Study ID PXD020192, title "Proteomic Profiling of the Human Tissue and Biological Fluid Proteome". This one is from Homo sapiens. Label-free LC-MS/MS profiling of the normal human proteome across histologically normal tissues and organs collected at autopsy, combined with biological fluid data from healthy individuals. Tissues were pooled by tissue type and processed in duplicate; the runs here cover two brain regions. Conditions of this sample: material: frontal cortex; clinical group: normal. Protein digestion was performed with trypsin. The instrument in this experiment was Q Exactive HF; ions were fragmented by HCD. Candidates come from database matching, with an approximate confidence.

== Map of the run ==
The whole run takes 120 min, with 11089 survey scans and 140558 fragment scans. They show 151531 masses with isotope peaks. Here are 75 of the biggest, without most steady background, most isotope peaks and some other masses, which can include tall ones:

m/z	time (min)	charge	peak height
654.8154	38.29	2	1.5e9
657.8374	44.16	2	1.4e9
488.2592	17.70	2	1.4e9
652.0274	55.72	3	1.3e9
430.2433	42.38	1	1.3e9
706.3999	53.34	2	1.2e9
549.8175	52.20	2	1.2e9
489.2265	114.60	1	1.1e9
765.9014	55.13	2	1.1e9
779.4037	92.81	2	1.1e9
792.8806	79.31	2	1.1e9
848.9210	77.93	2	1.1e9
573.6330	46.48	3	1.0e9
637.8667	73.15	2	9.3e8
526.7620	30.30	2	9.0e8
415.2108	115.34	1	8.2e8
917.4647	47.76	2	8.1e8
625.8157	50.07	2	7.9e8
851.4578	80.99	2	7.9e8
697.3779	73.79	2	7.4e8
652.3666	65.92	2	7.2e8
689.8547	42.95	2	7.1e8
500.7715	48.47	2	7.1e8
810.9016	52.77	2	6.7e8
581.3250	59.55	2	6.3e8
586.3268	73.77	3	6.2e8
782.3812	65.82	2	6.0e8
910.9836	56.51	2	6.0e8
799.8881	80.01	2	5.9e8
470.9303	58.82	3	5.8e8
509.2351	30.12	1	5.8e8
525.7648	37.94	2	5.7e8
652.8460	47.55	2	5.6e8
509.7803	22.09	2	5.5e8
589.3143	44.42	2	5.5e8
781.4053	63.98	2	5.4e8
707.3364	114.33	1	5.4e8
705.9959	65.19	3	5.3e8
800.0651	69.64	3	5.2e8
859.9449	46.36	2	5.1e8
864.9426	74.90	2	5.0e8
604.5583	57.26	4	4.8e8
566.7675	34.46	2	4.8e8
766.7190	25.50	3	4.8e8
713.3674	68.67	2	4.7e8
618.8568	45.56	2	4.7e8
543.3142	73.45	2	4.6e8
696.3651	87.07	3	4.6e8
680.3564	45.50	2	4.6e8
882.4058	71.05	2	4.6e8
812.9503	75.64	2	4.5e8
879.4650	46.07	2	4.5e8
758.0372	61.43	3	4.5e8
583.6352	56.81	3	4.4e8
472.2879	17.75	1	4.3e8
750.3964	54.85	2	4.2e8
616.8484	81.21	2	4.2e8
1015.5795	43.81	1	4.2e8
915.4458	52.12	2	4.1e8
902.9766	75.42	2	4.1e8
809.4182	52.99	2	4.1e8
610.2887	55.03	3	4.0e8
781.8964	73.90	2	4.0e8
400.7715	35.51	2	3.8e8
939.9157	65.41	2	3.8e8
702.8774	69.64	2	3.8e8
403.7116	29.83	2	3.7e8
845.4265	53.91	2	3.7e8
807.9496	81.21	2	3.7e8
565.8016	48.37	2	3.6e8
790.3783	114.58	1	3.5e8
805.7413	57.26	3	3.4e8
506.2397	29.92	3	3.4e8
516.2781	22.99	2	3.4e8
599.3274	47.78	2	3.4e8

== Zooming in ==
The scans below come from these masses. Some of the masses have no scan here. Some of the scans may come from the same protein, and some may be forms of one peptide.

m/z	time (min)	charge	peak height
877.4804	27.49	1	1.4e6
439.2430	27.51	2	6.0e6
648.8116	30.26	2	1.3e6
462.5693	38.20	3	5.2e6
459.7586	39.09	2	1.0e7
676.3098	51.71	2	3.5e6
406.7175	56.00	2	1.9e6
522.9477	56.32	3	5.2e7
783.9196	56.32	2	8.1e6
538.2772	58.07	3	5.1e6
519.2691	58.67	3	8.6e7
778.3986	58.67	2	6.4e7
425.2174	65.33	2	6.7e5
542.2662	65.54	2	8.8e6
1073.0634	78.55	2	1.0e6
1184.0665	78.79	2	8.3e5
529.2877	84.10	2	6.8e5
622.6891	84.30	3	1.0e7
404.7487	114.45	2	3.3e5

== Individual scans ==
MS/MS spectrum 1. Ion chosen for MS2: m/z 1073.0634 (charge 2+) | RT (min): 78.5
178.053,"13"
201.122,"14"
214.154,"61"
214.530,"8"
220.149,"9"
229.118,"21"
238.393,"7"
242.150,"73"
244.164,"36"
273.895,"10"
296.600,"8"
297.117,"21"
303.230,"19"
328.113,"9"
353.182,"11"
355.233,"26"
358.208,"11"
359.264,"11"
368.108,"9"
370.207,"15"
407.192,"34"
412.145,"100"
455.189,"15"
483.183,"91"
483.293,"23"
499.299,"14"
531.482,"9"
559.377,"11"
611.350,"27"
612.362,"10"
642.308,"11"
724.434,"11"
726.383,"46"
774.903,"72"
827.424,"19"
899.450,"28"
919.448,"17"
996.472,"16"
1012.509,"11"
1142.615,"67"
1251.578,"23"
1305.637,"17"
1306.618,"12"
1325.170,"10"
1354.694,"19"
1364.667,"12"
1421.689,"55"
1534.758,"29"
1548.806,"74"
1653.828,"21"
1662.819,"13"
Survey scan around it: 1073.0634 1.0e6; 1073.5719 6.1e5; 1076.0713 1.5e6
Assignment: [Carbamidomethyl]-AILQQLGLNSTC[Carbamidomethyl]DDSILVK (leaning)
Protein: Hexokinase-1 (HK1, P19367), if the peptide is right
Fragment matches: 214.154 -> a2, 242.150 -> b2, 355.233 -> b3, 359.264 -> y3, 370.207 -> int. LQQ, 483.293 -> b4, 559.377 -> y5, 611.350 -> b5, 724.434 -> b6, 1251.578 -> y11, 1364.667 -> y12, 1421.689 -> y13, 1534.758 -> y14, 1662.819 -> y15

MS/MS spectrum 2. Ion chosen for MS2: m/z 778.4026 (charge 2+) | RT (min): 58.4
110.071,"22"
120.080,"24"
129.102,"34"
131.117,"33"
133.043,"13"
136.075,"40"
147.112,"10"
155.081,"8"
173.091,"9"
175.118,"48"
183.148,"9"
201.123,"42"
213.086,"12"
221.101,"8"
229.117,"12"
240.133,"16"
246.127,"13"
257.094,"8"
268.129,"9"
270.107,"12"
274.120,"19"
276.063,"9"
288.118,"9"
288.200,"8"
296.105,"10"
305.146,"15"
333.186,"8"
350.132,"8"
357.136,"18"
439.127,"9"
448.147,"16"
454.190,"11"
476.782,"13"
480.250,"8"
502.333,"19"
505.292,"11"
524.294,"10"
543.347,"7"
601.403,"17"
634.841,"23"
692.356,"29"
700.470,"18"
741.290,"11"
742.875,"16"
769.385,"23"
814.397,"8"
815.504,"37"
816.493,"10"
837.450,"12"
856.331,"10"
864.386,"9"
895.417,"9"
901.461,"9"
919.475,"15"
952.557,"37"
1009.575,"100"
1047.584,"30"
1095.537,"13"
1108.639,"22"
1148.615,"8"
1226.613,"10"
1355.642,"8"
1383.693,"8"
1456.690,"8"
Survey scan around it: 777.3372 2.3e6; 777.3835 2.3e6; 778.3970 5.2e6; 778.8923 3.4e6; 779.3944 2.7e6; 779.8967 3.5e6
Assignment: ATDC[Carbamidomethyl]VGHDVVTLLR (confident)
Protein: Hexokinase-1 (HK1, P19367)
Fragment matches: 110.071 -> immonium H, 133.043 -> immonium C(cam), 155.081 -> b2-H2O, 173.091 -> b2, 175.118 -> y1, 201.123 -> int. VT, 270.107 -> b3-H2O, 276.063 -> int. DC[Carbamidomethyl], 288.118 -> b3, 288.200 -> y2, 448.147 -> b4, 476.782 -> y8 2+, 502.333 -> y4, 505.292 -> y9 2+, 601.403 -> y5, 634.841 -> y11 2+, 692.356 -> y12 2+, 700.470 -> y6, 741.290 -> b7, 742.875 -> y13 2+, 769.385 -> precursor-H2O 2+, 815.504 -> y7, 856.331 -> b8, 952.557 -> y8, 1009.575 -> y9, 1108.639 -> y10, 1383.693 -> y12

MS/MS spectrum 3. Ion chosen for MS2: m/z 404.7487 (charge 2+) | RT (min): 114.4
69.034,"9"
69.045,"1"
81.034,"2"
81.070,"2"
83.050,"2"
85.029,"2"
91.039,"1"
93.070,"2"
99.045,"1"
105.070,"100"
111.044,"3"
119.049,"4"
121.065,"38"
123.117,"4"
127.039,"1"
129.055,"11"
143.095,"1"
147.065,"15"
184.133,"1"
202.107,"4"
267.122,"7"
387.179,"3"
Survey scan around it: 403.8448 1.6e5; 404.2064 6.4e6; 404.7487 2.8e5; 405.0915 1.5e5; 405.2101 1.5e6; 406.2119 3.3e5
Assignment: GAHLVRR (tentative)
Protein: NADH dehydrogenase [ubiquinone] 1 beta subcomplex subunit 7 (NDUFB7, P17568), if the peptide is right
Fragment matches: no assignments

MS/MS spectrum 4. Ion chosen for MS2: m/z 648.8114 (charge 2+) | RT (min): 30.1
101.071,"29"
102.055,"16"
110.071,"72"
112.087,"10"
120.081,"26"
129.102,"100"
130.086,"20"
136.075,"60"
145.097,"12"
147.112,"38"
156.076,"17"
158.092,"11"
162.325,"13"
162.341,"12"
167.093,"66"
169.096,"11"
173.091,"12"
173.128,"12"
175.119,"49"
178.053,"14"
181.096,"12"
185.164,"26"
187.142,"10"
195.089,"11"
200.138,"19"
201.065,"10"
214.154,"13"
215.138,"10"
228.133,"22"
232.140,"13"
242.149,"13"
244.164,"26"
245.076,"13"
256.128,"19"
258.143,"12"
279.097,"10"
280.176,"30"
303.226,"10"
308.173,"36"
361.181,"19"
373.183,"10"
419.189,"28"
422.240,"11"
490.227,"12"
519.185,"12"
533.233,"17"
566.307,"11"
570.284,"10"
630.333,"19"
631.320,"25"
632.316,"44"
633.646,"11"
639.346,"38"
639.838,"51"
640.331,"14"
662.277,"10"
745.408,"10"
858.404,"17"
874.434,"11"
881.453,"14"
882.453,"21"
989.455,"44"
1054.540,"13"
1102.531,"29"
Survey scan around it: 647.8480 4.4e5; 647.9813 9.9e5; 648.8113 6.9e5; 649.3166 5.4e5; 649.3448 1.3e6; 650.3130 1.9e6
Assignment: H[Carbamidomethyl]IDLVEGDEGR (tentative) or [Carbamidomethyl]-HIDLVEGDEGR (doubtful)
Localization is not certain.
Protein: Hexokinase-1 (HK1, P19367)
Fragment matches (top candidate): 102.055 -> immonium E, 110.071 -> immonium H, 112.087 -> immonium R-NH3, 158.092 -> y1-NH3, 167.093 -> a1, 175.119 -> y1, 232.140 -> y2, 280.176 -> a2, 308.173 -> b2, 361.181 -> y3, 533.233 -> y5, 662.277 -> y6, 874.434 -> y8, 989.455 -> y9, 1102.531 -> y10

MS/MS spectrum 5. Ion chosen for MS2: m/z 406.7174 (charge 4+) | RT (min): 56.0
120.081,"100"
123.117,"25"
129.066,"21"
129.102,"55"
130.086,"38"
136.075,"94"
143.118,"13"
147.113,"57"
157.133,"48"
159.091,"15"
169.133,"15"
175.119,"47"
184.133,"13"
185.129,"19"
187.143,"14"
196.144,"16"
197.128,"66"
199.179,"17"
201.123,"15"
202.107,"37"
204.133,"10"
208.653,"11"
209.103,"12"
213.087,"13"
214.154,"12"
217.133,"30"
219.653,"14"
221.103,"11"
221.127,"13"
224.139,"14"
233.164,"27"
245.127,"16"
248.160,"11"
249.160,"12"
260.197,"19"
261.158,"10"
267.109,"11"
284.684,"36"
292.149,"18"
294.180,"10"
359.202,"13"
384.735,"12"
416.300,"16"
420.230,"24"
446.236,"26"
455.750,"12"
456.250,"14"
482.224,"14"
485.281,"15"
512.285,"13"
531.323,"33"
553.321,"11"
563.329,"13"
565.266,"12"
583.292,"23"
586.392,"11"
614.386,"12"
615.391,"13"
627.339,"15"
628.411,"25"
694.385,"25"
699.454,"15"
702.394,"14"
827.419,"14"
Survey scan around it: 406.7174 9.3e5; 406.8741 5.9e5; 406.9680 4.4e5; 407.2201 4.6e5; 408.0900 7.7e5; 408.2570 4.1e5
Assignment: QIEETLAHFH[Carbamidomethyl]LTK (leaning)
Protein: Hexokinase-1 (HK1, P19367), if the peptide is right
Fragment matches: 120.081 -> immonium F, 129.102 -> y1-H2O, 130.086 -> y1-NH3, 147.113 -> y1, 214.154 -> a2, 224.139 -> b2-H2O, 248.160 -> y2, 420.230 -> y6 2+, 455.750 -> y7 2+, 482.224 -> b4-H2O, 512.285 -> y8 2+, 627.339 -> y10 2+, 702.394 -> y5

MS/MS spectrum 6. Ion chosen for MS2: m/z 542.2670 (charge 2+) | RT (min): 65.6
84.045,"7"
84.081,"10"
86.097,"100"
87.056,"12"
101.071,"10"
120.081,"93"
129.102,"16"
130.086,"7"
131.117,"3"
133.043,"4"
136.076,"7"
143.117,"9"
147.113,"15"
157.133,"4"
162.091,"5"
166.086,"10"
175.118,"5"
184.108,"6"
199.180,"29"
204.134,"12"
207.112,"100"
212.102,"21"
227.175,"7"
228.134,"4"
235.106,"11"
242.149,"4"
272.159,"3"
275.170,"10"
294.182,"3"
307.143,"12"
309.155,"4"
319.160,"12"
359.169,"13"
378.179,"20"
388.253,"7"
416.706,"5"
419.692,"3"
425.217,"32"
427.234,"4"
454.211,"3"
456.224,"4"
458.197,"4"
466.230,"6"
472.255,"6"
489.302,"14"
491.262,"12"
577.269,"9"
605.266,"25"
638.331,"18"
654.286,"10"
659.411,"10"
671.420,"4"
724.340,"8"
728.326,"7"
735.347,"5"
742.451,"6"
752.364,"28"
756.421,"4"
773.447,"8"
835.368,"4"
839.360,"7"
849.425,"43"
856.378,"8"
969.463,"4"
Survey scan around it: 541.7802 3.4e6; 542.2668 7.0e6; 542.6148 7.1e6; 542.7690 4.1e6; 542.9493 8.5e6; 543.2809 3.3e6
Assignment: SFPNFLAC[Carbamidomethyl]K (confident)
Protein: NADH dehydrogenase [ubiquinone] 1 beta subcomplex subunit 7 (NDUFB7, P17568)
Fragment matches: 84.081 -> immonium K-NH3, 86.097 -> immonium L/I, 87.056 -> immonium N, 120.081 -> immonium F, 129.102 -> y1-H2O, 130.086 -> y1-NH3, 133.043 -> immonium C(cam), 147.113 -> y1, 184.108 -> int. PN-CO, 207.112 -> a2, 212.102 -> int. PN, 235.106 -> b2, 307.143 -> y2, 359.169 -> int. FPN, 378.179 -> y3, 416.706 -> y7-NH3 2+, 425.217 -> y7 2+, 472.255 -> int. PNFL, 491.262 -> y4, 638.331 -> y5, 735.347 -> y6-NH3, 849.425 -> y7

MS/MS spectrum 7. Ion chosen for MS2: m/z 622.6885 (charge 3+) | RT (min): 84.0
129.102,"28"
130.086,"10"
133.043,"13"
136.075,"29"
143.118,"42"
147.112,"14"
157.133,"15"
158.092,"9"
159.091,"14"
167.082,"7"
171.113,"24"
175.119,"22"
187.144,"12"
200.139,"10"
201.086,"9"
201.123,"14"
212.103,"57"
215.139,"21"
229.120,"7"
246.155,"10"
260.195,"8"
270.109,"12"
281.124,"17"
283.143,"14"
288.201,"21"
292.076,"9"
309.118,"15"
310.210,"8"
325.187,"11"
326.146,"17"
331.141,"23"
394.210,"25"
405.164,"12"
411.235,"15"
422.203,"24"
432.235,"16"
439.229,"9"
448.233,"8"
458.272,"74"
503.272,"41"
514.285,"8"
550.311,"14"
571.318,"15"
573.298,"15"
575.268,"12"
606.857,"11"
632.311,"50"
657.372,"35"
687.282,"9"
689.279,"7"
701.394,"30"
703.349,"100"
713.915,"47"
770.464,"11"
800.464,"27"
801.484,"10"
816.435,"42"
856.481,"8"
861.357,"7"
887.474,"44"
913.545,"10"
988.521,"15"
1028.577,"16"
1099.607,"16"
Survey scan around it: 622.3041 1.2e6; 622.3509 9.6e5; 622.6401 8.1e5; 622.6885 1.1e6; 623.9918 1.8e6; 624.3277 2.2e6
Assignment: no confident match
Some peaks fit a peptide that may have been co-isolated: AVC[Carbamidomethyl]MLSNTTAIAEAWAR/3 at m/z 622.30, with 171.113 -> b2, 175.119 -> y1, 246.155 -> y2, 331.141 -> b3, 432.235 -> y3, 503.272 -> y4, 575.268 -> b5, 632.311 -> y5, 703.349 -> y6, 816.435 -> y7, 887.474 -> y8, 988.521 -> y9

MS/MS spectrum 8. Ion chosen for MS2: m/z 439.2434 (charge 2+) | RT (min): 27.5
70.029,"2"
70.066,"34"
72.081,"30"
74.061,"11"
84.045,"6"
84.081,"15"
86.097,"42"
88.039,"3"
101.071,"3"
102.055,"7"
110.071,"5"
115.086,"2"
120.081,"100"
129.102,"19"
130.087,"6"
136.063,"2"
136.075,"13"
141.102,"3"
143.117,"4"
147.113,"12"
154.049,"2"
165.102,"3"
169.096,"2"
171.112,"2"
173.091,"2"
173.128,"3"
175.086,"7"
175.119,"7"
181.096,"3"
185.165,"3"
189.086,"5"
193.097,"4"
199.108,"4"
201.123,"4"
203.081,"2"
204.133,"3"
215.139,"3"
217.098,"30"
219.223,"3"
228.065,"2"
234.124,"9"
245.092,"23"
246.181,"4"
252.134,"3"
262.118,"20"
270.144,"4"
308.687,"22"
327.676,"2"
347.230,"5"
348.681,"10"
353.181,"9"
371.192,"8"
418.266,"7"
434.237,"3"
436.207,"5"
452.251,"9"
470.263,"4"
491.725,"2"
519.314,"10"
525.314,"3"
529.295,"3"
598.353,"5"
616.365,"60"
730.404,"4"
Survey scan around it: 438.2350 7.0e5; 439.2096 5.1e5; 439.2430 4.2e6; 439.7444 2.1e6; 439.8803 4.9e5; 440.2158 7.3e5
Assignment: FNPTATVK (confident)
Protein: Hexokinase-1 (HK1, P19367)
Fragment matches: 70.066 -> immonium P, 72.081 -> immonium V, 74.061 -> immonium T, 84.081 -> immonium K-NH3, 120.081 -> immonium F, 129.102 -> y1-H2O, 130.087 -> y1-NH3, 147.113 -> y1, 171.112 -> int. PT-CO, 173.091 -> int. TA, 181.096 -> int. PT-H2O, 199.108 -> int. PT, 201.123 -> y4-NH3 2+, 234.124 -> a2, 245.092 -> b2-NH3, 246.181 -> y2, 252.134 -> int. PTA-H2O, 262.118 -> b2, 270.144 -> int. PTA, 308.687 -> y6 2+, 347.230 -> y3, 371.192 -> int. PTAT, 418.266 -> y4, 470.263 -> int. PTATV, 519.314 -> y5, 598.353 -> y6-H2O, 616.365 -> y6, 730.404 -> y7

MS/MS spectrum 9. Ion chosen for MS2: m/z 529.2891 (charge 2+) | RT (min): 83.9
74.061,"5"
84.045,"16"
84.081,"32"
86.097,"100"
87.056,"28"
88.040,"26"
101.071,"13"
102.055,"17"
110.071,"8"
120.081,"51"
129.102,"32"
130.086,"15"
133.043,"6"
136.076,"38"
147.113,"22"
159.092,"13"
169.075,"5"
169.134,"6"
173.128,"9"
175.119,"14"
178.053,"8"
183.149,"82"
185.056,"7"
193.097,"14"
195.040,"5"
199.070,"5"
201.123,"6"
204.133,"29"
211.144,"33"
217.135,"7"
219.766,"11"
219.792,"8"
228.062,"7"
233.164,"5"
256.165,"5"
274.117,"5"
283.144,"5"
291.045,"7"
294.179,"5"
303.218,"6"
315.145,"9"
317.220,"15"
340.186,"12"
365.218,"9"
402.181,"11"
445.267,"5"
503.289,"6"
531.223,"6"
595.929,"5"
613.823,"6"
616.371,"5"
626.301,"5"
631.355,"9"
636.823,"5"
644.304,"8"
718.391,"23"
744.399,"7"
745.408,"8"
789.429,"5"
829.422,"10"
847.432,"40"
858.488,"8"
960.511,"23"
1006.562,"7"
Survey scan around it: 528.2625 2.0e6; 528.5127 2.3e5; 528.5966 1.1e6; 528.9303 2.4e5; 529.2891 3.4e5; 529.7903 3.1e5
Assignment: PLESWQIGK (confident)
Protein: D-dopachrome decarboxylase (DDT, P30046)
Fragment matches: 84.045 -> immonium E-H2O, 84.081 -> immonium K-NH3, 86.097 -> immonium L/I, 101.071 -> immonium Q, 102.055 -> immonium E, 129.102 -> y1-H2O, 130.086 -> y1-NH3, 147.113 -> y1, 159.092 -> immonium W, 183.149 -> a2, 204.133 -> y2, 211.144 -> b2, 274.117 -> int. SW, 315.145 -> int. WQ, 317.220 -> y3, 340.186 -> b3, 631.355 -> y5, 718.391 -> y6, 829.422 -> y7-H2O, 847.432 -> y7, 960.511 -> y8

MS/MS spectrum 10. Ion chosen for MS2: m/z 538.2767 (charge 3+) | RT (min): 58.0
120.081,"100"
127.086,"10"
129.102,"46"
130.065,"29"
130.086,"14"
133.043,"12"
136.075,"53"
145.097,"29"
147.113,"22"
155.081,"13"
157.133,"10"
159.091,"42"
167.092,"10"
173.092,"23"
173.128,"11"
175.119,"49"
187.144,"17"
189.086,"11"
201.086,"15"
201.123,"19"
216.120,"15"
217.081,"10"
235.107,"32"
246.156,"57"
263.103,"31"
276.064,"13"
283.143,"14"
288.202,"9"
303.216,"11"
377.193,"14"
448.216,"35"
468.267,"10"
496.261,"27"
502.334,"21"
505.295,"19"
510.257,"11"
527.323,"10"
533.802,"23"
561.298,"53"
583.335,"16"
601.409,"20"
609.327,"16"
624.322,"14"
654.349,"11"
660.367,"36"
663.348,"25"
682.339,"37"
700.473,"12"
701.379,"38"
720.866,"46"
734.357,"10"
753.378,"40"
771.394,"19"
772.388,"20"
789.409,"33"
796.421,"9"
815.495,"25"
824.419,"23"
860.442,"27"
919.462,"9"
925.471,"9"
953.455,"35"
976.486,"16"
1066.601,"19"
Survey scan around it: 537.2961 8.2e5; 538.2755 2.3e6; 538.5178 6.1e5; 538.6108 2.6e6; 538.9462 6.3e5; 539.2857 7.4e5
Against scan 2, this peptide measures about 57.02 Da heavier. The peaks in common include that scan's b2, y1, y2, y4, y5, y6 and y7. Shifted by that mass, divided by the ion's charge: scan 2's y8 2+ to 505.295, y9 to 1066.601, y9 2+ to 533.802, y11 2+ to 663.348, y12 2+ to 720.866.
Assignment: ATDC[Carbamidomethyl]VGH[Carbamidomethyl]DVVTLLR (fairly confident)
Protein: Hexokinase-1 (HK1, P19367)
Fragment matches: 133.043 -> immonium C(cam), 145.097 -> a2, 155.081 -> b2-H2O, 173.092 -> b2, 175.119 -> y1, 288.202 -> y2, 502.334 -> y4, 505.295 -> y8 2+, 533.802 -> y9 2+, 583.335 -> y10 2+, 601.409 -> y5, 654.349 -> y11-H2O 2+, 663.348 -> y11 2+, 700.473 -> y6, 720.866 -> y12 2+, 771.394 -> y13 2+, 815.495 -> y7, 1066.601 -> y9

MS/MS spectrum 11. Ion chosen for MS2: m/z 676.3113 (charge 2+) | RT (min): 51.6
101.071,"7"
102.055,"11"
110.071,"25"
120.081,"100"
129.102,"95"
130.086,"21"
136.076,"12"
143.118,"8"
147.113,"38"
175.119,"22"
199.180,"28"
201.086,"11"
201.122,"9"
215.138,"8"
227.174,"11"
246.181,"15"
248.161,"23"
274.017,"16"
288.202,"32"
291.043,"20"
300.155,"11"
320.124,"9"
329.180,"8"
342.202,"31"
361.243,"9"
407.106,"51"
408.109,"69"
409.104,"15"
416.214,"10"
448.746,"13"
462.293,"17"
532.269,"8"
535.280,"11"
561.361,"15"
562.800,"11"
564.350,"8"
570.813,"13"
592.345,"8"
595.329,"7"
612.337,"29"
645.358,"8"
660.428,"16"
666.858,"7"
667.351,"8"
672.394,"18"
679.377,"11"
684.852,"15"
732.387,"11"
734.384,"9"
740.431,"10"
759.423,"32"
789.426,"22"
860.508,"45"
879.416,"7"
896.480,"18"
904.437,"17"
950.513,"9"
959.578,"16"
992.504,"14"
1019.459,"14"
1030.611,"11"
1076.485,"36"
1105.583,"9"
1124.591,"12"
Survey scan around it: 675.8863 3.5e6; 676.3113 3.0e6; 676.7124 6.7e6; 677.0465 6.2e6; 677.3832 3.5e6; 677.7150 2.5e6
Assignment: GAFGDDGSLEDIR (confident)
Protein: Hexokinase-1 (HK1, P19367)
Fragment matches: 101.071 -> a2, 102.055 -> immonium E, 120.081 -> immonium F, 175.119 -> y1, 288.202 -> y2, 320.124 -> int. FGD, 532.269 -> y4, 645.358 -> y5, 732.387 -> y6, 904.437 -> y8, 1019.459 -> y9, 1076.485 -> y10

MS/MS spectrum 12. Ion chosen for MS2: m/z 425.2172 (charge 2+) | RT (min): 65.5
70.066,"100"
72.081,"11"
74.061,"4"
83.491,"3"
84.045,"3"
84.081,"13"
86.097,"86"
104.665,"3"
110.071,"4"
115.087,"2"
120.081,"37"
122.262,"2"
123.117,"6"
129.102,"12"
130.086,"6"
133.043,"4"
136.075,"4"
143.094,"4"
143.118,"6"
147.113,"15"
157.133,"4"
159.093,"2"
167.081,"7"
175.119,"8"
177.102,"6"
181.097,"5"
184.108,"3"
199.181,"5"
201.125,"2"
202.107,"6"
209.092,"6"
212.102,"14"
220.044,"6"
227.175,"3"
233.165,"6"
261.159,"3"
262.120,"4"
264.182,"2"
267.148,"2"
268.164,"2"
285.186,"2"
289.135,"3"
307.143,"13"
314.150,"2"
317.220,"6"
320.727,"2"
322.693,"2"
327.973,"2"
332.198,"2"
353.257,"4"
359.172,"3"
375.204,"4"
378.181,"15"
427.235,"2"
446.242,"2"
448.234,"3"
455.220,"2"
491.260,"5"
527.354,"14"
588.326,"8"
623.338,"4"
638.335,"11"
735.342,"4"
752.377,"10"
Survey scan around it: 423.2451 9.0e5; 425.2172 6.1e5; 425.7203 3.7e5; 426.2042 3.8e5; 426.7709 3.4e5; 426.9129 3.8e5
Compared with scan 6, this peptide measures about 234.10 Da lighter. The peaks in common include that scan's y1, y2, y3, y4 and y5.
Assignment: PNFLAC[Carbamidomethyl]K (confident)
Protein: NADH dehydrogenase [ubiquinone] 1 beta subcomplex subunit 7 (NDUFB7, P17568)
Fragment matches: 70.066 -> immonium P, 84.081 -> immonium K-NH3, 86.097 -> immonium L/I, 120.081 -> immonium F, 129.102 -> y1-H2O, 130.086 -> y1-NH3, 133.043 -> immonium C(cam), 147.113 -> y1, 184.108 -> a2, 212.102 -> b2, 233.165 -> int. FL-CO, 261.159 -> int. FL, 262.120 -> int. NF, 289.135 -> y2-H2O, 307.143 -> y2, 332.198 -> int. FLA, 359.172 -> b3, 375.204 -> int. NFL, 378.181 -> y3, 446.242 -> int. NFLA, 491.260 -> y4, 638.335 -> y5, 735.342 -> y6-NH3, 752.377 -> y6

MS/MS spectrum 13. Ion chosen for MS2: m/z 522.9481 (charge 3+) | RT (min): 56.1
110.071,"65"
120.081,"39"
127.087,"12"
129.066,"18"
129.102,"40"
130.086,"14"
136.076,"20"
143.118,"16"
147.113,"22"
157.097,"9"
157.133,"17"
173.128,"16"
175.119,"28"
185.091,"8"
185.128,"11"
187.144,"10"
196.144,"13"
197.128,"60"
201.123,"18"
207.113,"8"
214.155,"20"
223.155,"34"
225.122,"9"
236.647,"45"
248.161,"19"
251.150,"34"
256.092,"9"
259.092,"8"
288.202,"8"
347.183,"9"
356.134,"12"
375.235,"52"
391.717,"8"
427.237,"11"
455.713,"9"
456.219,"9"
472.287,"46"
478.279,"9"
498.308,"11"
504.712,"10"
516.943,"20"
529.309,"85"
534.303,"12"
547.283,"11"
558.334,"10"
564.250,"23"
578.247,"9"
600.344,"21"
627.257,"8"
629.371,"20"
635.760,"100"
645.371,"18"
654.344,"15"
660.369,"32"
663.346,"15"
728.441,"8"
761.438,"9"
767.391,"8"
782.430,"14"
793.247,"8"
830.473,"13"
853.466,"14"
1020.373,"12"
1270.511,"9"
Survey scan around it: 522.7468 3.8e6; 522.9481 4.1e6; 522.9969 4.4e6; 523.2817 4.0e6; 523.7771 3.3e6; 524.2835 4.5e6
Assignment: QIEETLAHFHLTK (confident)
Protein: Hexokinase-1 (HK1, P19367)
Fragment matches: 110.071 -> immonium H, 120.081 -> immonium F, 129.102 -> y1-H2O, 130.086 -> y1-NH3, 147.113 -> y1, 214.155 -> a2, 225.122 -> b2-NH3, 248.161 -> y2, 391.717 -> y6 2+, 427.237 -> y7 2+, 516.943 -> precursor-H2O 3+, 534.303 -> y9 2+, 645.371 -> y5, 654.344 -> y11-H2O 2+, 663.346 -> y11 2+, 767.391 -> b7-H2O, 782.430 -> y6, 853.466 -> y7

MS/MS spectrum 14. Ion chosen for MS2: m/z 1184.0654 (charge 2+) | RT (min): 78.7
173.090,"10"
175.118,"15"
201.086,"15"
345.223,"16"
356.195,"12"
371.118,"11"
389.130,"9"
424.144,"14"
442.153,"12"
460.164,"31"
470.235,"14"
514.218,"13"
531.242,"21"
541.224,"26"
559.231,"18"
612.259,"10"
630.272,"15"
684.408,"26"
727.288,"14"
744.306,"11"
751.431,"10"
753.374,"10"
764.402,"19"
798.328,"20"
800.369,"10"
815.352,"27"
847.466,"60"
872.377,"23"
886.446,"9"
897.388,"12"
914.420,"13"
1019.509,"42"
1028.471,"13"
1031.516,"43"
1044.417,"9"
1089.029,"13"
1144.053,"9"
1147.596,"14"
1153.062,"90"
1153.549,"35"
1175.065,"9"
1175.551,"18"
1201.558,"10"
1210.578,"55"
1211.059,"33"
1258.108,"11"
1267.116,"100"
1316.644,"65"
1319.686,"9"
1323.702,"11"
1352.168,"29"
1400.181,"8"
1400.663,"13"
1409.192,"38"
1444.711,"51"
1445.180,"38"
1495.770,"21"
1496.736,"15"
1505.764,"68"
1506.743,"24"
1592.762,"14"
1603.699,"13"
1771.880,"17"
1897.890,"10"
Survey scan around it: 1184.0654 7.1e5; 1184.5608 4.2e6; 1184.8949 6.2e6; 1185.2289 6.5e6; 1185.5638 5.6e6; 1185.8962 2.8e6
Assignment: RTPDGTEN[Deamidated]GDFLALDLGGTNFR (tentative)
Protein: Hexokinase-1 (HK1, P19367), if the peptide is right
Fragment matches: 175.118 -> y1, 470.235 -> b4, 764.402 -> y7, 872.377 -> b8, 1044.417 -> b10, 1175.065 -> precursor-H2O 2+, 1175.551 -> precursor-NH3 2+, 1323.702 -> y12, 1495.770 -> y14, 1592.762 -> y15-H2O, 1603.699 -> b15, 1897.890 -> y18

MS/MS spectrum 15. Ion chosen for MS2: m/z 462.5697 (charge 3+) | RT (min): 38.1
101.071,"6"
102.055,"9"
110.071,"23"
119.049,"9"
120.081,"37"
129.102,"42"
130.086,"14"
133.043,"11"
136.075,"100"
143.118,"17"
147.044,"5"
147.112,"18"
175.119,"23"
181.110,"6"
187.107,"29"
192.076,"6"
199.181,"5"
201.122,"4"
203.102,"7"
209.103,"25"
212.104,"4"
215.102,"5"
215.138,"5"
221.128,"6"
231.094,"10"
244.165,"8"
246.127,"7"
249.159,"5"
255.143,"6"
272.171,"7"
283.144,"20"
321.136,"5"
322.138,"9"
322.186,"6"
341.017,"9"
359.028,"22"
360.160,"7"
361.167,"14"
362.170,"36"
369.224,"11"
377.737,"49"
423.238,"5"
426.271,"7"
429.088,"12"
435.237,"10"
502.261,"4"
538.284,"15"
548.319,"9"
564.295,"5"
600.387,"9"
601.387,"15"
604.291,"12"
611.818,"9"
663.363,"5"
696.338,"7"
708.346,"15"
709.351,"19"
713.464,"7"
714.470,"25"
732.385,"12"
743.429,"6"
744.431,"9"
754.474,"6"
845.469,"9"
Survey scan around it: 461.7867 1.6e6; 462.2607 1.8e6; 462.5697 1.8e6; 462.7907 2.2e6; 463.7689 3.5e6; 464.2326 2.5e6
Assignment: YFTELKDDQVK (fairly confident)
Protein: Hexokinase-1 (HK1, P19367)
Fragment matches: 101.071 -> immonium Q, 102.055 -> immonium E, 120.081 -> immonium F, 129.102 -> y1-H2O, 130.086 -> y1-NH3, 136.075 -> immonium Y, 147.112 -> y1, 283.144 -> a2, 423.238 -> y7 2+, 538.284 -> y9 2+, 604.291 -> y5, 611.818 -> y10 2+, 732.385 -> y6, 845.469 -> y7

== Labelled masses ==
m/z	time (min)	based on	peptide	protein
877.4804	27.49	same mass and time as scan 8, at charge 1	FNPTATVK	HK1
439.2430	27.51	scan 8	FNPTATVK	HK1
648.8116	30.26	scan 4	H[Carbamidomethyl]IDLVEGDEGR (site uncertain)	HK1
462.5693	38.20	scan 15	YFTELKDDQVK	HK1
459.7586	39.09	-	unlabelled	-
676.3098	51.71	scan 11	GAFGDDGSLEDIR	HK1
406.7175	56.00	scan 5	QIEETLAHFH[Carbamidomethyl]LTK (uncertain)	HK1, if the peptide is right
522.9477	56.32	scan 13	QIEETLAHFHLTK	HK1
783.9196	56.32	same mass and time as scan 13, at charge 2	QIEETLAHFHLTK	HK1
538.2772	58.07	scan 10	ATDC[Carbamidomethyl]VGH[Carbamidomethyl]DVVTLLR	HK1
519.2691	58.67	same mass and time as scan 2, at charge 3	ATDC[Carbamidomethyl]VGHDVVTLLR	HK1
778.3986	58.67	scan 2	ATDC[Carbamidomethyl]VGHDVVTLLR	HK1
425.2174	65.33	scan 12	PNFLAC[Carbamidomethyl]K	NDUFB7
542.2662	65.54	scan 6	SFPNFLAC[Carbamidomethyl]K	NDUFB7
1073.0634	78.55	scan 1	[Carbamidomethyl]-AILQQLGLNSTC[Carbamidomethyl]DDSILVK (uncertain)	HK1, if the peptide is right
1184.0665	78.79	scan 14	RTPDGTEN[Deamidated]GDFLALDLGGTNFR (only a guess)	HK1, if the peptide is right
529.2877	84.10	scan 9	PLESWQIGK	DDT
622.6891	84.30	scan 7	unlabelled	-
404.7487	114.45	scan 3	GAHLVRR (uncertain)	NDUFB7, if the peptide is right

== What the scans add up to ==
- Scans 2, 4, 8, 10, 11, 13 and 15: 6 peptides of Hexokinase-1 (HK1, P19367). These scans cover residues 10-20, 55-62, 244-254, 262-274, 469-481 and 625-638 of its 917 residues. Scans 1, 5 and 14 may belong here too.
- Scans 6 and 12: 2 peptides of NADH dehydrogenase [ubiquinone] 1 beta subcomplex subunit 7 (NDUFB7, P17568). These scans cover residues 73-81 of its 137 residues. Scan 3 may belong here too.